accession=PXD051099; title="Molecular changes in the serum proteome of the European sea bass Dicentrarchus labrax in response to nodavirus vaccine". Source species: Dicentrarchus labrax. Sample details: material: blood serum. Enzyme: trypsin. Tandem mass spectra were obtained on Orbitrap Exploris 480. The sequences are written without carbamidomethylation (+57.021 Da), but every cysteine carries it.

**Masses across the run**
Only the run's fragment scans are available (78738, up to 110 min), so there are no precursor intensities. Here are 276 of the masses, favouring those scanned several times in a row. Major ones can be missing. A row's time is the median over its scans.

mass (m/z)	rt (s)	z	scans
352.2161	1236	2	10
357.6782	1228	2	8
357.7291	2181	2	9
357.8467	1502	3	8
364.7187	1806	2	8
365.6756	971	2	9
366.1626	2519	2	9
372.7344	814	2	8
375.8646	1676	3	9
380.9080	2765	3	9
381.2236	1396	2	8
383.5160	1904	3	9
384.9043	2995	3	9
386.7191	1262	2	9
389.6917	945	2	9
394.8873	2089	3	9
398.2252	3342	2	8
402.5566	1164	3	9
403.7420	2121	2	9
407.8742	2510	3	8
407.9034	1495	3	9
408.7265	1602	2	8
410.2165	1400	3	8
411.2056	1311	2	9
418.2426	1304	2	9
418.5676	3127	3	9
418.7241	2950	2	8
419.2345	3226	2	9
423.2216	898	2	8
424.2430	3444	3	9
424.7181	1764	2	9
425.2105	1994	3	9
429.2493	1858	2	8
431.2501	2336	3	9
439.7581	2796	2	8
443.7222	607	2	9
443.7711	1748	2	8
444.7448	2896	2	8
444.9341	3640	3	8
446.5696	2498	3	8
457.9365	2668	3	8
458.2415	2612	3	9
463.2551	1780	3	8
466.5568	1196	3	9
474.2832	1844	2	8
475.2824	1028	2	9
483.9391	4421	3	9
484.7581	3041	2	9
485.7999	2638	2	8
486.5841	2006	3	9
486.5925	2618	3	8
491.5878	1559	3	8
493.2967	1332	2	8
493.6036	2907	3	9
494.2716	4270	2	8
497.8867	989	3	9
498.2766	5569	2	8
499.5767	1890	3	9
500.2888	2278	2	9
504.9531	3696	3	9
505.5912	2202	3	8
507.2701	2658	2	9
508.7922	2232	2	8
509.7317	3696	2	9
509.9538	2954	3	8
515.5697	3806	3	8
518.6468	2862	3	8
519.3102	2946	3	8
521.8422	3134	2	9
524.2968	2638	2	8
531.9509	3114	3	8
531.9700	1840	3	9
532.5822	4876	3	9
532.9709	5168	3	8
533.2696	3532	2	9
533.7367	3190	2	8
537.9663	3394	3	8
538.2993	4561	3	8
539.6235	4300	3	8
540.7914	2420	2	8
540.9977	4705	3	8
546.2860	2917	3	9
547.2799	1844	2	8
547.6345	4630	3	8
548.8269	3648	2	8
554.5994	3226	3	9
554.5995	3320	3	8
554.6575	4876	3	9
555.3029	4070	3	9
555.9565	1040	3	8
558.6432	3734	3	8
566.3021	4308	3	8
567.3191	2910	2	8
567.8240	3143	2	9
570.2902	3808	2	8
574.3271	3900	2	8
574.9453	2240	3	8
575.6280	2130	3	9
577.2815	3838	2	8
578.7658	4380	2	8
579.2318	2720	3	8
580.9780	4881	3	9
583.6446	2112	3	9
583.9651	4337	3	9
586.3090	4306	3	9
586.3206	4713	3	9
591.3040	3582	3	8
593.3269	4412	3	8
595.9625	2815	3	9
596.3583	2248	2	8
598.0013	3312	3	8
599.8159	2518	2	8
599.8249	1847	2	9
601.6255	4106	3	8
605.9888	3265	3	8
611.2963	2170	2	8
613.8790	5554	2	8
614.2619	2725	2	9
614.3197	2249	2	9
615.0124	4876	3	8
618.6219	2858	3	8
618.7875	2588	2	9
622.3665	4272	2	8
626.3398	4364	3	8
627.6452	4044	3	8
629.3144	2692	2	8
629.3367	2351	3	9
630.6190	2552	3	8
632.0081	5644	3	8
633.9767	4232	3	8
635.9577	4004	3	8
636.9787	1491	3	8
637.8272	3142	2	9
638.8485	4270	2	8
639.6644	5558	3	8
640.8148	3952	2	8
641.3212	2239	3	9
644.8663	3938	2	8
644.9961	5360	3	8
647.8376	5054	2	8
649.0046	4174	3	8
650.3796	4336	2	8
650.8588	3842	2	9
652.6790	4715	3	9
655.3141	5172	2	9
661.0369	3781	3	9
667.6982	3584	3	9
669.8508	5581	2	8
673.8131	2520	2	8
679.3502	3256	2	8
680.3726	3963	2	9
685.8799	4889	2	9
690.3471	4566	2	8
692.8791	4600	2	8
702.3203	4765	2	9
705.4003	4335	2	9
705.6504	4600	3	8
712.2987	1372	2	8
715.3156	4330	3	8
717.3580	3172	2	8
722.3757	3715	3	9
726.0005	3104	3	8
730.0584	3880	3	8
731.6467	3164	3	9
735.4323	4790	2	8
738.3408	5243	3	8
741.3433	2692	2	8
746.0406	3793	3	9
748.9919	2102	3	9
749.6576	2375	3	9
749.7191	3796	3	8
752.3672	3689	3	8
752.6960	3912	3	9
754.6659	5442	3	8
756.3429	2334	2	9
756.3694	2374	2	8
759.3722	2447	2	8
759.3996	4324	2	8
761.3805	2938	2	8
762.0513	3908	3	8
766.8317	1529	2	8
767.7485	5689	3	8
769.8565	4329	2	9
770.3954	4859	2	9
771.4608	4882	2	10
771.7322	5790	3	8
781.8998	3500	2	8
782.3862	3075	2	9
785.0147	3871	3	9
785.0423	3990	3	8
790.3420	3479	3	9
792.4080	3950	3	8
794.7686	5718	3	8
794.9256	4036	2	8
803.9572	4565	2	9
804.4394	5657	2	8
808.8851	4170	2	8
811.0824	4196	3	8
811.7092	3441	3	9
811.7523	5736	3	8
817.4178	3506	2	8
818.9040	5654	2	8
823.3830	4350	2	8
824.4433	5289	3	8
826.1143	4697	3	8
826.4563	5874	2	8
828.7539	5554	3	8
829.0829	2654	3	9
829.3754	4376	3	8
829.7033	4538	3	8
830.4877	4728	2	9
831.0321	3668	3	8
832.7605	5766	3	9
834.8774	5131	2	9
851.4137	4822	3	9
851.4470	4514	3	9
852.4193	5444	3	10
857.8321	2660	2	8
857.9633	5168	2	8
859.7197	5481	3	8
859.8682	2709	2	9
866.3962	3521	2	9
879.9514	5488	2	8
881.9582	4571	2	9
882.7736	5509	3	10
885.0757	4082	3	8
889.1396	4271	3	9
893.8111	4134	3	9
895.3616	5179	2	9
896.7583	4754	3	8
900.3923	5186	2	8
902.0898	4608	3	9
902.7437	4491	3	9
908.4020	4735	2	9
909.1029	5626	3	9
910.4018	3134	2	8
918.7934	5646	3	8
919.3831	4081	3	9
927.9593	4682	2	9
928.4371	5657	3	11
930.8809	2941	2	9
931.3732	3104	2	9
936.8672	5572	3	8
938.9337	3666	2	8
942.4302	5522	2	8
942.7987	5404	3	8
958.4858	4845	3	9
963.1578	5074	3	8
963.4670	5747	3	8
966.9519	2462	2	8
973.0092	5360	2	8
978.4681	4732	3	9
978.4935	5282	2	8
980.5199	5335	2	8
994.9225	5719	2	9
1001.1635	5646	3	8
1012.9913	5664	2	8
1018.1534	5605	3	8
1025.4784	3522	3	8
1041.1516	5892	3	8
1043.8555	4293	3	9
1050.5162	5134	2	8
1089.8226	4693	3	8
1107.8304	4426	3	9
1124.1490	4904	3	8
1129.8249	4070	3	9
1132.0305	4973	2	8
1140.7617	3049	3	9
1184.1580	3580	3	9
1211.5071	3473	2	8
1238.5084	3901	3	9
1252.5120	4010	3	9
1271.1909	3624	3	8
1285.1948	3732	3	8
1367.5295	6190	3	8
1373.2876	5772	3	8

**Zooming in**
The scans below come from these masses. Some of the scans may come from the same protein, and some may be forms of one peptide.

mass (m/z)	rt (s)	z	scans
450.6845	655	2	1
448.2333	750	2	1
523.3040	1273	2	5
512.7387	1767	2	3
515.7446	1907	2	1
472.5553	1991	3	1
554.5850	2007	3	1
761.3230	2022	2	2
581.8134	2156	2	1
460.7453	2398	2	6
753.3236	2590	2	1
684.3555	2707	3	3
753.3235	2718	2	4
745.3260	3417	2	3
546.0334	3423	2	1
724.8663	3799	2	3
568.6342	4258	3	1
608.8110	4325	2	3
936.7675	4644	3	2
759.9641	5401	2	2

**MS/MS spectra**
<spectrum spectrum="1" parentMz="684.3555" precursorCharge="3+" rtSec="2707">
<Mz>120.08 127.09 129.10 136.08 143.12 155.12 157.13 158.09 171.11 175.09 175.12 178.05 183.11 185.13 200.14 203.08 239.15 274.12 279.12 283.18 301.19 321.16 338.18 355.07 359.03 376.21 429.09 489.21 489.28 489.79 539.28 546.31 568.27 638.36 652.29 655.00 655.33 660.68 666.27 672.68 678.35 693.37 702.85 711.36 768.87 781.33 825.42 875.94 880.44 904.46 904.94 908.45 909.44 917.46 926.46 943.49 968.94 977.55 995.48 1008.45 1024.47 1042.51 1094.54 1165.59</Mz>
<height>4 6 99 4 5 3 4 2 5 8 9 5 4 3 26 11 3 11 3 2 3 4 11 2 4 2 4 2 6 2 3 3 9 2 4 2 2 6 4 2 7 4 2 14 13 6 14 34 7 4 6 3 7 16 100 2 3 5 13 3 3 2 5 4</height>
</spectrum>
Putative peptide: AKTTLDQIRDSEFAVNSR [99%]
Protein: Apolipoprotein C-I (apoc1, A0A8P4K6A5)
Explained peaks: 120.08 imm(F), 143.12 AV-CO internal, 158.09 y1-NH3, 171.11 AV internal, 175.12 y1, 183.11 b2-NH3, 200.14 b2, 283.18 b3-H2O, 301.19 b3, 338.18 y6-H2O^2+, 660.68 y17^3+, 678.35 prec-H2O^3+, 693.37 y6, 702.85 y12-NH3^2+, 711.36 y12^2+, 768.87 y13^2+, 825.42 y14^2+, 875.94 y15^2+, 909.44 y8, 917.46 y16-H2O^2+, 926.46 y16^2+, 1024.47 y9

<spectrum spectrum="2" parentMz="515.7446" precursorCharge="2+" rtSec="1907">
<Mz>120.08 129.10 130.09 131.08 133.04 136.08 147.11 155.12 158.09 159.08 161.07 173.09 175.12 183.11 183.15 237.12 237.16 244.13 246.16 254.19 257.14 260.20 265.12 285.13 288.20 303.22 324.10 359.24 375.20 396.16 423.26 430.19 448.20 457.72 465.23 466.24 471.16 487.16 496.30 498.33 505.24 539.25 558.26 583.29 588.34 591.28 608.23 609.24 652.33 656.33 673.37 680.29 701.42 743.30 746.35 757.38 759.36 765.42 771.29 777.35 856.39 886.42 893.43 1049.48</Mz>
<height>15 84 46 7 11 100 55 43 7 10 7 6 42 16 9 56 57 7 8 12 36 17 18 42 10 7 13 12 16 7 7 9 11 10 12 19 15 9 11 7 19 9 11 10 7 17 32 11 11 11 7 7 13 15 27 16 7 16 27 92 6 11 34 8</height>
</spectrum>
Putative peptide: HFYCYLK [99%]
Protein: Apple domain-containing protein (A0A8C4NLS6)
Explained peaks: 120.08 imm(F), 129.10 y1-H2O, 130.09 y1-NH3, 133.04 imm(C(cam)), 136.08 imm(Y), 147.11 y1, 257.14 a2, 260.20 y2, 285.13 b2, 423.26 y3, 430.19 b3-H2O, 448.20 b3, 487.16 YCY internal, 583.29 y4, 608.23 b4, 743.30 a5, 746.35 y5, 771.29 b5, 893.43 y6

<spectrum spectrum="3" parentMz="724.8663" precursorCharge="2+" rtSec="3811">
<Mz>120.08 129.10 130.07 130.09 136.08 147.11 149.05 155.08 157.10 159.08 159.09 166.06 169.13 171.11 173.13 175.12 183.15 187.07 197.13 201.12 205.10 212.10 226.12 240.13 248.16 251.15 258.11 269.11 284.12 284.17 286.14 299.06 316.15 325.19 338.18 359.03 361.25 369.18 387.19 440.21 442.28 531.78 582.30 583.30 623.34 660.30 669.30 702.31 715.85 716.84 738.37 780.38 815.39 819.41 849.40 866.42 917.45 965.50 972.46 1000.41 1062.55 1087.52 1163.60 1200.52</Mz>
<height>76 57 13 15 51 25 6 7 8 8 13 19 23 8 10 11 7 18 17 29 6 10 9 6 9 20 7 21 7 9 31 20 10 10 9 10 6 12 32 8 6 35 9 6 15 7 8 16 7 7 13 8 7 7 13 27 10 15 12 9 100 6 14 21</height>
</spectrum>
Putative peptide: no reliable match

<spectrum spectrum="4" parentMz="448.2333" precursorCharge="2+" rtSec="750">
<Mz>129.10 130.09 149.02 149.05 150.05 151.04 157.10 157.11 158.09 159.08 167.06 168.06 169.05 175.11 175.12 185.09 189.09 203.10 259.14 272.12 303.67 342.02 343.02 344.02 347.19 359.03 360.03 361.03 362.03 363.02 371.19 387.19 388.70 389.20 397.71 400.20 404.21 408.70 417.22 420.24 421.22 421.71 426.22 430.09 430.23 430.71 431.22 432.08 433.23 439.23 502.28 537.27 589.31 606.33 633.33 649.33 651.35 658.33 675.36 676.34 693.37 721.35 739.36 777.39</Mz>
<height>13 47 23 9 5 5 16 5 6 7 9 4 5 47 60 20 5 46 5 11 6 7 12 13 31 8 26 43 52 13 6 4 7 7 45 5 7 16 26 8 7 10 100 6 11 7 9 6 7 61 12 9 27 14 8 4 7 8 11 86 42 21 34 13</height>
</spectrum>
Putative peptide: TTSSSTRR [95%]
Protein: Keratin, type II cytoskeletal 1 (KRT1, P04264, Homo sapiens) (or a close relative), a common contaminant
Explained peaks: 157.11 y1-H2O, 158.09 y1-NH3, 175.11 a2, 175.12 y1, 185.09 b2-H2O, 189.09 TS internal, 203.10 b2, 272.12 b3-H2O, 303.67 y5^2+, 347.19 y6^2+, 388.70 y7-H2O^2+, 389.20 y7-NH3^2+, 397.71 y7^2+, 439.23 prec-H2O^2+, 502.28 y4-NH3, 589.31 y5-NH3, 606.33 y5, 675.36 y6-H2O, 676.34 y6-NH3, 693.37 y6, 721.35 b7, 777.39 y7-NH3

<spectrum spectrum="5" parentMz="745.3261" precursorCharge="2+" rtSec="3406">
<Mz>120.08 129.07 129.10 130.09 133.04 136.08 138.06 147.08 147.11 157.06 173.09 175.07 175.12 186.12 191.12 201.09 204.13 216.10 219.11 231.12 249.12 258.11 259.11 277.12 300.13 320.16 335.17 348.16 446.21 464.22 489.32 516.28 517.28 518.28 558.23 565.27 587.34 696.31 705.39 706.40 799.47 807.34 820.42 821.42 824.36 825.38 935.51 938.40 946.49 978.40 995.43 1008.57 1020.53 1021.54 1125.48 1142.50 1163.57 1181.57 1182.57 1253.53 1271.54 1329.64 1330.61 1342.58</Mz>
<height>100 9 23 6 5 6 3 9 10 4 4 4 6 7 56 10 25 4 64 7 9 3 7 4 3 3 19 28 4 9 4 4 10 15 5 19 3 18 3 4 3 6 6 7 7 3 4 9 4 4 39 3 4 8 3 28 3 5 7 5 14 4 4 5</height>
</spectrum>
Putative peptide: FAEFGNQMTEMGK [99%]
Protein: Apolipoprotein C-I (apoc1, A0A8P4K6A5)
Explained peaks: 120.08 imm(F), 129.10 y1-H2O, 130.09 y1-NH3, 147.11 y1, 173.09 AE-CO internal, 186.12 y2-H2O, 191.12 a2, 201.09 AE internal, 204.13 y2, 219.11 b2, 249.12 EF-CO internal, 259.11 EF-H2O internal, 277.12 EF internal, 300.13 GNQ internal, 320.16 a3, 335.17 y3, 348.16 b3, 446.21 y4-H2O, 464.22 y4, 565.27 y5, 696.31 y6, 807.34 y7-NH3, 824.36 y7, 938.40 y8, 978.40 y9-NH3, 995.43 y9, 1125.48 y10-NH3, 1142.50 y10, 1253.53 y11-H2O, 1271.54 y11, 1342.58 y12

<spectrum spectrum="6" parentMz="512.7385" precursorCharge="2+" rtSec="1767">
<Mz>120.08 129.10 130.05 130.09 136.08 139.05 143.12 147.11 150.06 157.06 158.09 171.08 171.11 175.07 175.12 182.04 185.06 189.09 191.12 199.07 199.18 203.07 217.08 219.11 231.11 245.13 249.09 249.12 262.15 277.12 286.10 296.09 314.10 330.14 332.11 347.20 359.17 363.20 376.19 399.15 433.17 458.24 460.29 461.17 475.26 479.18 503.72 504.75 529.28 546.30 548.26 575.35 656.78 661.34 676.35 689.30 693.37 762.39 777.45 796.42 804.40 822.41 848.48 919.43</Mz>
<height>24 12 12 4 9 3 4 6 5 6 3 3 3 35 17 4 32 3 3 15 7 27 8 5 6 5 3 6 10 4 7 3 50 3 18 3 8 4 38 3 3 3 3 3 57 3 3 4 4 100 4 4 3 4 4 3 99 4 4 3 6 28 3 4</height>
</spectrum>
Putative peptide: DSEFAVNSR [99%]
Protein: Apolipoprotein C-I (apoc1, A0A8P4K6A5)
Explained peaks: 120.08 imm(F), 143.12 AV-CO internal, 158.09 y1-NH3, 171.11 AV internal, 175.07 a2, 175.12 y1, 185.06 b2-H2O, 189.09 SE-CO internal, 191.12 FA-CO internal, 199.07 SE-H2O internal, 203.07 b2, 217.08 SE internal, 219.11 FA internal, 245.13 y2-NH3, 249.12 EF-CO internal, 262.15 y2, 277.12 EF internal, 314.10 b3-H2O, 332.11 b3, 359.17 y3-NH3, 376.19 y3, 458.24 y4-NH3, 461.17 b4-H2O, 475.26 y4, 479.18 b4, 529.28 y5-NH3, 546.30 y5, 693.37 y6, 804.40 y7-H2O, 822.41 y7

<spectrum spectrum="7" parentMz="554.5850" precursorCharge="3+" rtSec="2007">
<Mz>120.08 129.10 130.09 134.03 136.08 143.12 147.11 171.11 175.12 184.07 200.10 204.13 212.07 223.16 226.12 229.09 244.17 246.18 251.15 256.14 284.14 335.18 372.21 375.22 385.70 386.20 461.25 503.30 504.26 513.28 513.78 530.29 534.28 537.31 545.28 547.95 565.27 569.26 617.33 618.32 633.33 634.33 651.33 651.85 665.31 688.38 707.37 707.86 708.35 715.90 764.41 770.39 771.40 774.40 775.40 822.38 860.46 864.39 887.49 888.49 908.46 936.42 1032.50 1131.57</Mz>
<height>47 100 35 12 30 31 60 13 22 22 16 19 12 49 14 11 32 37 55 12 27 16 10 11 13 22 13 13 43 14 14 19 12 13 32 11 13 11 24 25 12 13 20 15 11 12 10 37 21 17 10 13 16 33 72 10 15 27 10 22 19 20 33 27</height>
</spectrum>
Compared with scan 5, the neutral mass is about 172.10 Da heavier. Recurring here: scan 5's y1, y2, y3 and y5.
Putative peptide: RFAEFGNQM[+15.9949]TEMGK [99%]
Protein: Apolipoprotein C-I (apoc1, A0A8P4K6A5)
Explained peaks: 120.08 imm(F), 129.10 y1-H2O, 130.09 y1-NH3, 147.11 y1, 204.13 y2, 335.18 y3, 504.26 b4, 565.27 y5, 651.33 b5, 708.35 b6, 822.38 b7

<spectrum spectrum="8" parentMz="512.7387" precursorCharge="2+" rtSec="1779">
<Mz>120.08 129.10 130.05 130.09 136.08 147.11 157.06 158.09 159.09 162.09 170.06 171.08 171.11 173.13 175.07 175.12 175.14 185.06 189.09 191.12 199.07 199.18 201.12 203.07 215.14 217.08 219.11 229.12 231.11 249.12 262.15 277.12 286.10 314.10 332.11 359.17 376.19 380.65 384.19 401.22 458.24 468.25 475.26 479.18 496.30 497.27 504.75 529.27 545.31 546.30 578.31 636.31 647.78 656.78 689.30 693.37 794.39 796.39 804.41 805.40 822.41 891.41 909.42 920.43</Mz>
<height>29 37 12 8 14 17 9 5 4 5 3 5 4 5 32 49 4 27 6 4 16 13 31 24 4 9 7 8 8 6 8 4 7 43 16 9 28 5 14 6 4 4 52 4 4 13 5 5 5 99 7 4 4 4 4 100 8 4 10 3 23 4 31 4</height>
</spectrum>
The same precursor as scan 6 and at about the same time. Shared peaks include that scan's b4, y1, y2, y3, y4, y5, y6 and y7.
Putative peptide: DSEFAVNSR [99%]
Protein: Apolipoprotein C-I (apoc1, A0A8P4K6A5)
Explained peaks: 120.08 imm(F), 158.09 y1-NH3, 171.11 AV internal, 175.07 a2, 175.12 y1, 185.06 b2-H2O, 189.09 SE-CO internal, 191.12 FA-CO internal, 199.07 SE-H2O internal, 203.07 b2, 217.08 SE internal, 219.11 FA internal, 262.15 y2, 314.10 b3-H2O, 332.11 b3, 359.17 y3-NH3, 376.19 y3, 458.24 y4-NH3, 475.26 y4, 479.18 b4, 529.27 y5-NH3, 546.30 y5, 693.37 y6, 822.41 y7

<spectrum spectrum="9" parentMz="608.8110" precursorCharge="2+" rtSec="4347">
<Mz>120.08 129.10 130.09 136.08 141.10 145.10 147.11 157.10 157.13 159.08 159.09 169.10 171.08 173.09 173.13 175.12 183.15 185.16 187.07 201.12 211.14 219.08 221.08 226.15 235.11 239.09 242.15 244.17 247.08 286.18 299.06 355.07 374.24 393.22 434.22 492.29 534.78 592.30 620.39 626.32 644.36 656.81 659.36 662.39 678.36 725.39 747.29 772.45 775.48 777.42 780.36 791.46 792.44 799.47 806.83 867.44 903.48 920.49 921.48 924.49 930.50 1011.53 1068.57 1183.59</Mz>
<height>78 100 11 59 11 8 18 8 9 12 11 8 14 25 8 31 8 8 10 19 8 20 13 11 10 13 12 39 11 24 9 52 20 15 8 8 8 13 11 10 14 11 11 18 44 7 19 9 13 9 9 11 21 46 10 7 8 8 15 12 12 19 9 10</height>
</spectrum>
Putative peptide: unidentified

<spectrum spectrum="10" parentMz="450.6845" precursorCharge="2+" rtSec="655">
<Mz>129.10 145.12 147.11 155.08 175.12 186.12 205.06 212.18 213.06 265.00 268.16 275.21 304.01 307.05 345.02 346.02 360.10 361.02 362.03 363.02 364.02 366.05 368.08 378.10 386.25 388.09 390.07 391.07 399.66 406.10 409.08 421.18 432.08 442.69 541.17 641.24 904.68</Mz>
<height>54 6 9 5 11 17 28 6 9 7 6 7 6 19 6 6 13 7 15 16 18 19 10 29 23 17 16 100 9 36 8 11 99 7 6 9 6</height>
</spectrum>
Putative peptide: no peptide assigned

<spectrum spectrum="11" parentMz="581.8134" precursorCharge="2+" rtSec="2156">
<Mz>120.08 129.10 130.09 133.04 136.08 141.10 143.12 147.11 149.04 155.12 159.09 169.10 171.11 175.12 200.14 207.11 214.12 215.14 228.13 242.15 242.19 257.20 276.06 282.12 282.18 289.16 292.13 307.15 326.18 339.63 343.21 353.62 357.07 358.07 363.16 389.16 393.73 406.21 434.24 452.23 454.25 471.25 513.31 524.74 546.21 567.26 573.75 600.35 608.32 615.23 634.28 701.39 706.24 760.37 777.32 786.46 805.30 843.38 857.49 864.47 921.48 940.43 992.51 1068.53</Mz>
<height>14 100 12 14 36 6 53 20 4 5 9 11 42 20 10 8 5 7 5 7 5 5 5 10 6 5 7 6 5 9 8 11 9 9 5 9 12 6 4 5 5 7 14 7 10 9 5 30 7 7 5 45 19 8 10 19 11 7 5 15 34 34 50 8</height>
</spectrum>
Putative peptide: AVAGYTSGLPAR [99%]
Protein: Apple domain-containing protein (A0A8C4NLS6)
Explained peaks: 136.08 imm(Y), 141.10 PA-CO internal, 143.12 a2, 169.10 PA internal, 171.11 b2, 175.12 y1, 228.13 VAG internal, 242.15 b3, 282.18 LPA internal, 292.13 AGY internal, 326.18 y3-NH3, 343.21 y3, 513.31 y5, 600.35 y6, 701.39 y7, 921.48 y9, 992.51 y10

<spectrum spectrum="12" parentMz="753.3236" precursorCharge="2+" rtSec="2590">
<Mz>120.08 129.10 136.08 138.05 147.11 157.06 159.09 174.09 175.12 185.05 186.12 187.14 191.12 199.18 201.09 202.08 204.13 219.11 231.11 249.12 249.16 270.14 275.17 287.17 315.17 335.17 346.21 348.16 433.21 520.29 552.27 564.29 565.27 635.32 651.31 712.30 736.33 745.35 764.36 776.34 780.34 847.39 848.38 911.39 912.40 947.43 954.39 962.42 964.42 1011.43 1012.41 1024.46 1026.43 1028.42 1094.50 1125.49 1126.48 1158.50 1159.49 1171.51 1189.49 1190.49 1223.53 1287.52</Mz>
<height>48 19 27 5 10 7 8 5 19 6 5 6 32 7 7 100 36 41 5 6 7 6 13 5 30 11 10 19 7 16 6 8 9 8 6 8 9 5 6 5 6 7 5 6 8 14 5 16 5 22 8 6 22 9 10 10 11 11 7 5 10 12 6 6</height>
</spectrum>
Relative to scan 5, this peptide measures about 16.00 Da heavier. Recurring here: scan 5's b2, b3, y1, y2, y3 and y5. Shifted by that mass: scan 5's y6 to 712.30, y8 to 954.39, y9 to 1011.43, y10 to 1158.50, y11 to 1287.52.
Putative peptide: FAEFGNQM[+15.9949]TEMGK [99%]
Protein: Apolipoprotein C-I (apoc1, A0A8P4K6A5)
Explained peaks: 120.08 imm(F), 129.10 y1-H2O, 147.11 y1, 186.12 y2-H2O, 191.12 a2, 204.13 y2, 219.11 b2, 335.17 y3, 348.16 b3, 565.27 y5, 712.30 y6, 776.34 b7-H2O, 947.43 y9-CH4SO, 954.39 y8, 1011.43 y9, 1094.50 y10-CH4SO, 1158.50 y10, 1223.53 y11-CH4SO, 1287.52 y11

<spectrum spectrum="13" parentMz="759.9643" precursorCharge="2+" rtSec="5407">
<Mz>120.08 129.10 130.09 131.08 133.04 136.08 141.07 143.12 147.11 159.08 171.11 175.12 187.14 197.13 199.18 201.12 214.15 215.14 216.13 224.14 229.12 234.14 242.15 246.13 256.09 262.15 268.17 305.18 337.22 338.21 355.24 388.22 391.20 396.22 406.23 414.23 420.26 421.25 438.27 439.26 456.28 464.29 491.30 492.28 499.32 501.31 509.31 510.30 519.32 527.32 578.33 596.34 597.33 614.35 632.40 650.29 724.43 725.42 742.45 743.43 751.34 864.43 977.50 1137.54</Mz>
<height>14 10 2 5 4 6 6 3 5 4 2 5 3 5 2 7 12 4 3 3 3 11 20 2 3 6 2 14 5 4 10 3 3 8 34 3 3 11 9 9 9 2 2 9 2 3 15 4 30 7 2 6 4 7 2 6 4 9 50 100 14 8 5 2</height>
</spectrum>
Putative peptide: no confident match

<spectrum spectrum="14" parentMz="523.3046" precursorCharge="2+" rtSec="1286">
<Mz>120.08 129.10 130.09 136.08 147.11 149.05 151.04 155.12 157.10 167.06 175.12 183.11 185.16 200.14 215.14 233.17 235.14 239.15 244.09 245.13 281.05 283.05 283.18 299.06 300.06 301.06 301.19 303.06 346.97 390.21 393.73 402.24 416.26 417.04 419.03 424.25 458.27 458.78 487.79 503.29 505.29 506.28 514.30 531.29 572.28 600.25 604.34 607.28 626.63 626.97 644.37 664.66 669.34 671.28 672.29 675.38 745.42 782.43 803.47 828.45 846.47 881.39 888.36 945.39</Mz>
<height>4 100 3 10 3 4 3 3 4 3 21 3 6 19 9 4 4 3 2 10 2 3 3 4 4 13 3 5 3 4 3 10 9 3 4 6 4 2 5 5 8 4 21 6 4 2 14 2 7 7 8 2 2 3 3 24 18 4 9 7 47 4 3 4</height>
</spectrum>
Compared with scan 1, this peptide measures about 1005.45 Da lighter. Recurring here: scan 1's b2, b3 and y1.
Putative peptide: AKTTLDQIR [99%]
Protein: Apolipoprotein C-I (apoc1, A0A8P4K6A5)
Explained peaks: 175.12 y1, 183.11 b2-NH3, 200.14 b2, 283.18 b3-H2O, 301.19 b3, 416.26 y3, 487.79 y8^2+, 514.30 prec-H2O^2+, 531.29 y4, 644.37 y5, 745.42 y6, 828.45 y7-H2O, 846.47 y7
Probable second peptide in the scan: ELKATLSQR/2 at m/z 523.30, with 390.21 y3, 503.29 y4, 604.34 y5, 675.38 y6, 803.47 y7

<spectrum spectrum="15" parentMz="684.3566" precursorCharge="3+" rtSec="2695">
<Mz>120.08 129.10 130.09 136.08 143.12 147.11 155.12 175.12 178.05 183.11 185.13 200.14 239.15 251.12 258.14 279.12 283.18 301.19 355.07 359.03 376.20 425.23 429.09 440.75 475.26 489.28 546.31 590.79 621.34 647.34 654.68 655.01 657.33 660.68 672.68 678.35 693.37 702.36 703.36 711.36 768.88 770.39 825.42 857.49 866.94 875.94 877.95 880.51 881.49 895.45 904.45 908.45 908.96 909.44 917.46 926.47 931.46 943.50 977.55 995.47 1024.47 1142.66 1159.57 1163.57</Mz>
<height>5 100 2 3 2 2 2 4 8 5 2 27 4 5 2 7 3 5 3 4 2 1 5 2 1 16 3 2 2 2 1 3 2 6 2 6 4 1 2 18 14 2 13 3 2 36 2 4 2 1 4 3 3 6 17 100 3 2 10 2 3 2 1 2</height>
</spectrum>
Same precursor as scan 1 and at about the same time. Recurring here: that scan's y8, y9, y12^2+, y13^2+, y14^2+, y15^2+, y16^2+ and y17^3+.
Putative peptide: AKTTLDQIRDSEFAVNSR [99%]
Protein: Apolipoprotein C-I (apoc1, A0A8P4K6A5)
Explained peaks: 120.08 imm(F), 175.12 y1, 183.11 b2-NH3, 200.14 b2, 283.18 b3-H2O, 301.19 b3, 376.20 y3, 475.26 y4, 590.79 y10^2+, 647.34 y11^2+, 660.68 y17^3+, 678.35 prec-H2O^3+, 693.37 y6, 702.36 y12-H2O^2+, 711.36 y12^2+, 768.88 y13^2+, 825.42 y14^2+, 866.94 y15-H2O^2+, 875.94 y15^2+, 909.44 y8, 917.46 y16-H2O^2+, 926.47 y16^2+, 1024.47 y9

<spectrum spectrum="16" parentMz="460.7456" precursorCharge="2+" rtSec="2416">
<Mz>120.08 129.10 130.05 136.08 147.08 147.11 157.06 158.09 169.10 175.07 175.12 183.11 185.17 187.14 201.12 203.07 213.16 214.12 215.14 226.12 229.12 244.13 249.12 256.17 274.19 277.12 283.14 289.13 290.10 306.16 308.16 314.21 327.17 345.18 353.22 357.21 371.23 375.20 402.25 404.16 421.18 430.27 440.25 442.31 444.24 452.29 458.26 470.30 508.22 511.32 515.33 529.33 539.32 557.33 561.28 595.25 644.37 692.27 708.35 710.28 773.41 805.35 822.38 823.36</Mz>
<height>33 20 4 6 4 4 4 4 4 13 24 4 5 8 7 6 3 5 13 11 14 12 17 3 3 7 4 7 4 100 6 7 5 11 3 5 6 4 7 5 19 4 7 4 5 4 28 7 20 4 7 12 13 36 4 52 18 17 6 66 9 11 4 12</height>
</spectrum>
Putative peptide: FEEILNR [80%] / something unlisted [20%]
Protein: a variant or close relative of creatine kinase (ckma, A0A8C4GJ74), if the peptide is right
Explained peaks: 120.08 imm(F), 158.09 y1-NH3, 175.12 y1, 249.12 a2, 277.12 b2, 402.25 y3, 515.33 y4, 644.37 y5, 773.41 y6

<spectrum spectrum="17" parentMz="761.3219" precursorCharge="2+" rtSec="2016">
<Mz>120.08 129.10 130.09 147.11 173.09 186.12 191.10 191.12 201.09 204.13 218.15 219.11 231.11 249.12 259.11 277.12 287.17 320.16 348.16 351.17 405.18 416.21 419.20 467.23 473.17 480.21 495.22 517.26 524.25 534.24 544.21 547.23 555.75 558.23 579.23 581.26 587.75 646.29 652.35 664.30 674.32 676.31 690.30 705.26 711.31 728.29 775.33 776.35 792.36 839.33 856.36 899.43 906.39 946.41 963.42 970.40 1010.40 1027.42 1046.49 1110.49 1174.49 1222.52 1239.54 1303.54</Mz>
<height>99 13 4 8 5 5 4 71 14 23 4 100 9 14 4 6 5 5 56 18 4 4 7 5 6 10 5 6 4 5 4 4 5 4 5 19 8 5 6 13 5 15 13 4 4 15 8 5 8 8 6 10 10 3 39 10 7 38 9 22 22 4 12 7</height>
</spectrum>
Relative to scan 12, this peptide measures about 16.00 Da heavier. Recurring here: scan 12's b2, b3, y1 and y2. Shifted by that mass: scan 12's y3 to 351.17, y5 to 581.26, y6 to 728.29, y8 to 970.40, y9 to 1027.42.
Putative peptide: FAEFGNQM[+15.9949]TEM[+15.9949]GK [99%]
Protein: Apolipoprotein C-I (apoc1, A0A8P4K6A5)
Explained peaks: 120.08 imm(F), 129.10 y1-H2O, 130.09 y1-NH3, 147.11 y1, 173.09 AE-CO internal, 186.12 y2-H2O, 191.12 a2, 201.09 AE internal, 204.13 y2, 219.11 b2, 249.12 EF-CO internal, 259.11 EF-H2O internal, 277.12 EF internal, 287.17 y3-CH4SO, 320.16 a3, 348.16 b3, 351.17 y3, 405.18 AEFG internal, 416.21 y4-CH4SO, 467.23 a4, 480.21 y4, 495.22 b4, 517.26 y5-CH4SO, 534.24 b5-H2O, 555.75 y10-CH4SO^2+, 579.23 y10-NH3^2+, 581.26 y5, 587.75 y10^2+, 664.30 y6-CH4SO, 728.29 y6, 839.33 y7-NH3, 856.36 y7, 963.42 y9-CH4SO, 970.40 y8, 1027.42 y9, 1110.49 y10-CH4SO, 1174.49 y10, 1239.54 y11-CH4SO, 1303.54 y11

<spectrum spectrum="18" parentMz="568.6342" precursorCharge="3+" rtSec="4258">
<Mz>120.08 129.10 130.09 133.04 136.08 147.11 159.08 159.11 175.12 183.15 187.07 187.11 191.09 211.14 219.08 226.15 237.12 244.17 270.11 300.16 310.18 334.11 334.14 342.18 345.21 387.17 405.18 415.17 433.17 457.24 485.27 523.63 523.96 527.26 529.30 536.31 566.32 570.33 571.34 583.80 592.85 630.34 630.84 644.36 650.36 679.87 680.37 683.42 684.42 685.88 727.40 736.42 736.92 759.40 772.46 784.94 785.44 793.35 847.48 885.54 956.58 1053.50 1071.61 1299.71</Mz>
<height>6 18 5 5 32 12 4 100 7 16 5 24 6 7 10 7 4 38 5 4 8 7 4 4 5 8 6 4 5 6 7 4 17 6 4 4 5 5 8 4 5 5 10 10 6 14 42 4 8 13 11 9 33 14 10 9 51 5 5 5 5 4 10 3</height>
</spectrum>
Putative peptide: no peptide assigned

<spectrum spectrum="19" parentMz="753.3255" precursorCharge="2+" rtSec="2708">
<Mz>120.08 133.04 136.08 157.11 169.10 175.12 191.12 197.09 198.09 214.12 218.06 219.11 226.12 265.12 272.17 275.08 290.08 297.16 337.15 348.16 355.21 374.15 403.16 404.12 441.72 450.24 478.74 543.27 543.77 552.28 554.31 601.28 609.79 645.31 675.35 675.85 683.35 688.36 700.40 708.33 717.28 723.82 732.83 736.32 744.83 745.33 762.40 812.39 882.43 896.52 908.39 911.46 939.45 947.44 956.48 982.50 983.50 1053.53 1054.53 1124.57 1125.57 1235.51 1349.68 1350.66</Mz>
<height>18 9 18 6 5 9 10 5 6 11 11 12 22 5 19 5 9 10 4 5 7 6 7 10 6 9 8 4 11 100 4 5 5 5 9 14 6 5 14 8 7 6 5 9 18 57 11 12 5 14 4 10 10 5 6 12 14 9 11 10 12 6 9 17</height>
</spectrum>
Putative peptide: FAEFGNQMTEM[+15.9949]GK [35%] / FAEFGNQM[+15.9949]TEMGK [20%] / something unlisted [45%]
Too few site-determining ions to place the modification firmly.
Protein: Apolipoprotein C-I (apoc1, A0A8P4K6A5), if the peptide is right
Explained peaks for the first candidate: 120.08 imm(F), 191.12 a2, 219.11 b2, 348.16 b3

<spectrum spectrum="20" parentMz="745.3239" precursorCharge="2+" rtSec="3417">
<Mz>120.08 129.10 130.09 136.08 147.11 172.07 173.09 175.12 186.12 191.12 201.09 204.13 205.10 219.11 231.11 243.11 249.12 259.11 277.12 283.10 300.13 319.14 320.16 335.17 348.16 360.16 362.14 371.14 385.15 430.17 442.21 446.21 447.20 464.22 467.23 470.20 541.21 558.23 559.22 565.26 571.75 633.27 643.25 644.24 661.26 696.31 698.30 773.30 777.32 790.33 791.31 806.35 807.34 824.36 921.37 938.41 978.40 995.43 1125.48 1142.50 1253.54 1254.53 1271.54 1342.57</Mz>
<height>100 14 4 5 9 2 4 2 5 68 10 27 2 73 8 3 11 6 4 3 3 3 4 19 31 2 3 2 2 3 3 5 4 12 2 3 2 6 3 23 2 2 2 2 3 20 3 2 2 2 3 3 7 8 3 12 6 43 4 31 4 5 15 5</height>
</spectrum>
Same precursor as scan 5 and at about the same time. Shared peaks include scan 5's y5, y6, y7, y8, y9, y10, y11 and y12.
Putative peptide: FAEFGNQMTEMGK [99%]
Protein: Apolipoprotein C-I (apoc1, A0A8P4K6A5)
Explained peaks: 120.08 imm(F), 129.10 y1-H2O, 130.09 y1-NH3, 147.11 y1, 172.07 GN internal, 173.09 AE-CO internal, 186.12 y2-H2O, 191.12 a2, 201.09 AE internal, 204.13 y2, 205.10 FG internal, 219.11 b2, 243.11 NQ internal, 249.12 EF-CO internal, 259.11 EF-H2O internal, 277.12 EF internal, 300.13 GNQ internal, 319.14 FGN internal, 320.16 a3, 335.17 y3, 348.16 b3, 362.14 MTE internal, 446.21 y4-H2O, 464.22 y4, 565.26 y5, 571.75 y10^2+, 696.31 y6, 777.32 b7-NH3, 806.35 y7-H2O, 807.34 y7-NH3, 824.36 y7, 921.37 y8-NH3, 938.41 y8, 978.40 y9-NH3, 995.43 y9, 1125.48 y10-NH3, 1142.50 y10, 1253.54 y11-H2O, 1254.53 y11-H2O 13C, 1271.54 y11, 1342.57 y12

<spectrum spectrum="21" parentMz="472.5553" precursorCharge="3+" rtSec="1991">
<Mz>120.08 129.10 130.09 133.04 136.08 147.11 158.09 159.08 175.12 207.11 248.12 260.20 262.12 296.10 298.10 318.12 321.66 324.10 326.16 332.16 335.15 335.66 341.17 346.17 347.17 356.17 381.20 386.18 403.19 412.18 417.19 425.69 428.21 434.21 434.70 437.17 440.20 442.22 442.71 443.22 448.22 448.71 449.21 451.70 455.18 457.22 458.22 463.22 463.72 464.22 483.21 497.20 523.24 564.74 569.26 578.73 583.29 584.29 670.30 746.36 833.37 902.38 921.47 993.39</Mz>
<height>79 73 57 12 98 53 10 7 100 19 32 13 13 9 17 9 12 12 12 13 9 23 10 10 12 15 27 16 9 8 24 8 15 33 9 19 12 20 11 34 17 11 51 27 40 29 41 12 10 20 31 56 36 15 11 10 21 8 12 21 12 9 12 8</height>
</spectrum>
Against scan 2, the neutral mass is about 385.17 Da heavier. The peaks in common include that scan's y1, y2, y4 and y5. Moved by the same mass: that scan's b2 to 670.30 (b5 here), b3 to 833.37 (b6 here), b4 to 993.39 (b7 here).
Putative peptide: DNRHFYCYLK [99%]
Protein: Apple domain-containing protein (A0A8C4NLS6)
Explained peaks: 120.08 imm(F), 129.10 y1-H2O, 130.09 y1-NH3, 133.04 imm(C(cam)), 136.08 imm(Y), 147.11 y1, 260.20 y2, 262.12 b4^2+, 335.66 b5^2+, 386.18 b3, 417.19 b6^2+, 497.20 b7^2+, 523.24 b4, 578.73 b8^2+, 583.29 y4, 670.30 b5, 746.36 y5, 833.37 b6, 993.39 b7

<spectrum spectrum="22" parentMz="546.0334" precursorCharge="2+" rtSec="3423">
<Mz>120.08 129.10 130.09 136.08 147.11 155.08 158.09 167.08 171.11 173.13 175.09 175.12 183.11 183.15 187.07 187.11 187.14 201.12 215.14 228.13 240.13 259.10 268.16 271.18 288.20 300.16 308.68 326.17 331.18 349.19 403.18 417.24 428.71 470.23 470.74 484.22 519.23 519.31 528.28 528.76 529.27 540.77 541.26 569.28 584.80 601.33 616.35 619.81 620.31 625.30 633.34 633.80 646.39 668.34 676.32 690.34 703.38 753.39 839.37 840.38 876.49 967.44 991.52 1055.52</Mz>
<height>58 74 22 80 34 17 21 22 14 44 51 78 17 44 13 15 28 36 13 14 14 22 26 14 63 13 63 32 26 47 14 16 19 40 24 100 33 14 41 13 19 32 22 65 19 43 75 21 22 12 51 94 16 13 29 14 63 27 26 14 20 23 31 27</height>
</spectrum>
Putative peptide: none found

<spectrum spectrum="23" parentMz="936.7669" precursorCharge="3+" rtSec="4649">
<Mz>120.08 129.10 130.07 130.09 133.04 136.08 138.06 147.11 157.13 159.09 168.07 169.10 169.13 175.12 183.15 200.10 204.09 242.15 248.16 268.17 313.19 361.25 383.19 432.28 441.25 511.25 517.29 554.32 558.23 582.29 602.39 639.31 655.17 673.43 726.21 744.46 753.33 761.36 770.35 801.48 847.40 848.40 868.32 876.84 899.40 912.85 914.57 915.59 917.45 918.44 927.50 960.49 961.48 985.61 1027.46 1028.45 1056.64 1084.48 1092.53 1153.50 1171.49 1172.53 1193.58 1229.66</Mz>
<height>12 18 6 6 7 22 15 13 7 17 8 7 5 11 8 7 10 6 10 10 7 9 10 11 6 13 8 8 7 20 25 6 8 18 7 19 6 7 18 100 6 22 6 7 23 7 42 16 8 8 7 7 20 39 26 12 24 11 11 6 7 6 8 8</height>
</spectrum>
Putative peptide: no reliable match

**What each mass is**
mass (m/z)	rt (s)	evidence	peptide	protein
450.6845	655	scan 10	no label	-
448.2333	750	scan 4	TTSSSTRR	KRT1 of Homo sapiens (or a close relative), a contaminant
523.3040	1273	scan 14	AKTTLDQIR	apoc1
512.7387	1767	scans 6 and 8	DSEFAVNSR	apoc1
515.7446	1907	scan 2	HFYCYLK	Apple domain-containing protein (A0A8C4NLS6)
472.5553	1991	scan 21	DNRHFYCYLK	Apple domain-containing protein (A0A8C4NLS6)
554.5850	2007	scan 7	RFAEFGNQM[+15.9949]TEMGK	apoc1
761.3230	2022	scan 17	FAEFGNQM[+15.9949]TEM[+15.9949]GK	apoc1
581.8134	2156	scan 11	AVAGYTSGLPAR	Apple domain-containing protein (A0A8C4NLS6)
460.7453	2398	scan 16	FEEILNR (uncertain)	a variant or close relative of ckma, if the peptide is right
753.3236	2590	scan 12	FAEFGNQM[+15.9949]TEMGK	apoc1
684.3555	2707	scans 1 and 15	AKTTLDQIRDSEFAVNSR	apoc1
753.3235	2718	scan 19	FAEFGNQMTEM[+15.9949]GK (only a guess)	apoc1, if the peptide is right
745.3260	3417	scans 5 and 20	FAEFGNQMTEMGK	apoc1
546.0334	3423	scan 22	no label	-
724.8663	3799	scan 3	no label	-
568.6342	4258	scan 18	no label	-
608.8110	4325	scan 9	no label	-
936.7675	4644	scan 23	no label	-
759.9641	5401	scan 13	no label	-

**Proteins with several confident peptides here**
- Scans 1, 5, 6, 7, 8, 12, 14, 15, 17 and 20: 5 peptides of Apolipoprotein C-I (apoc1, A0A8P4K6A5). These scans cover residues 28-41 and 47-64 of its 83 residues. Scan 19 may belong here too.
- Scans 2, 11 and 21: 3 peptides of Apple domain-containing protein (A0A8C4NLS6). These scans cover residues 98-107 and 293-304 of its 402 residues.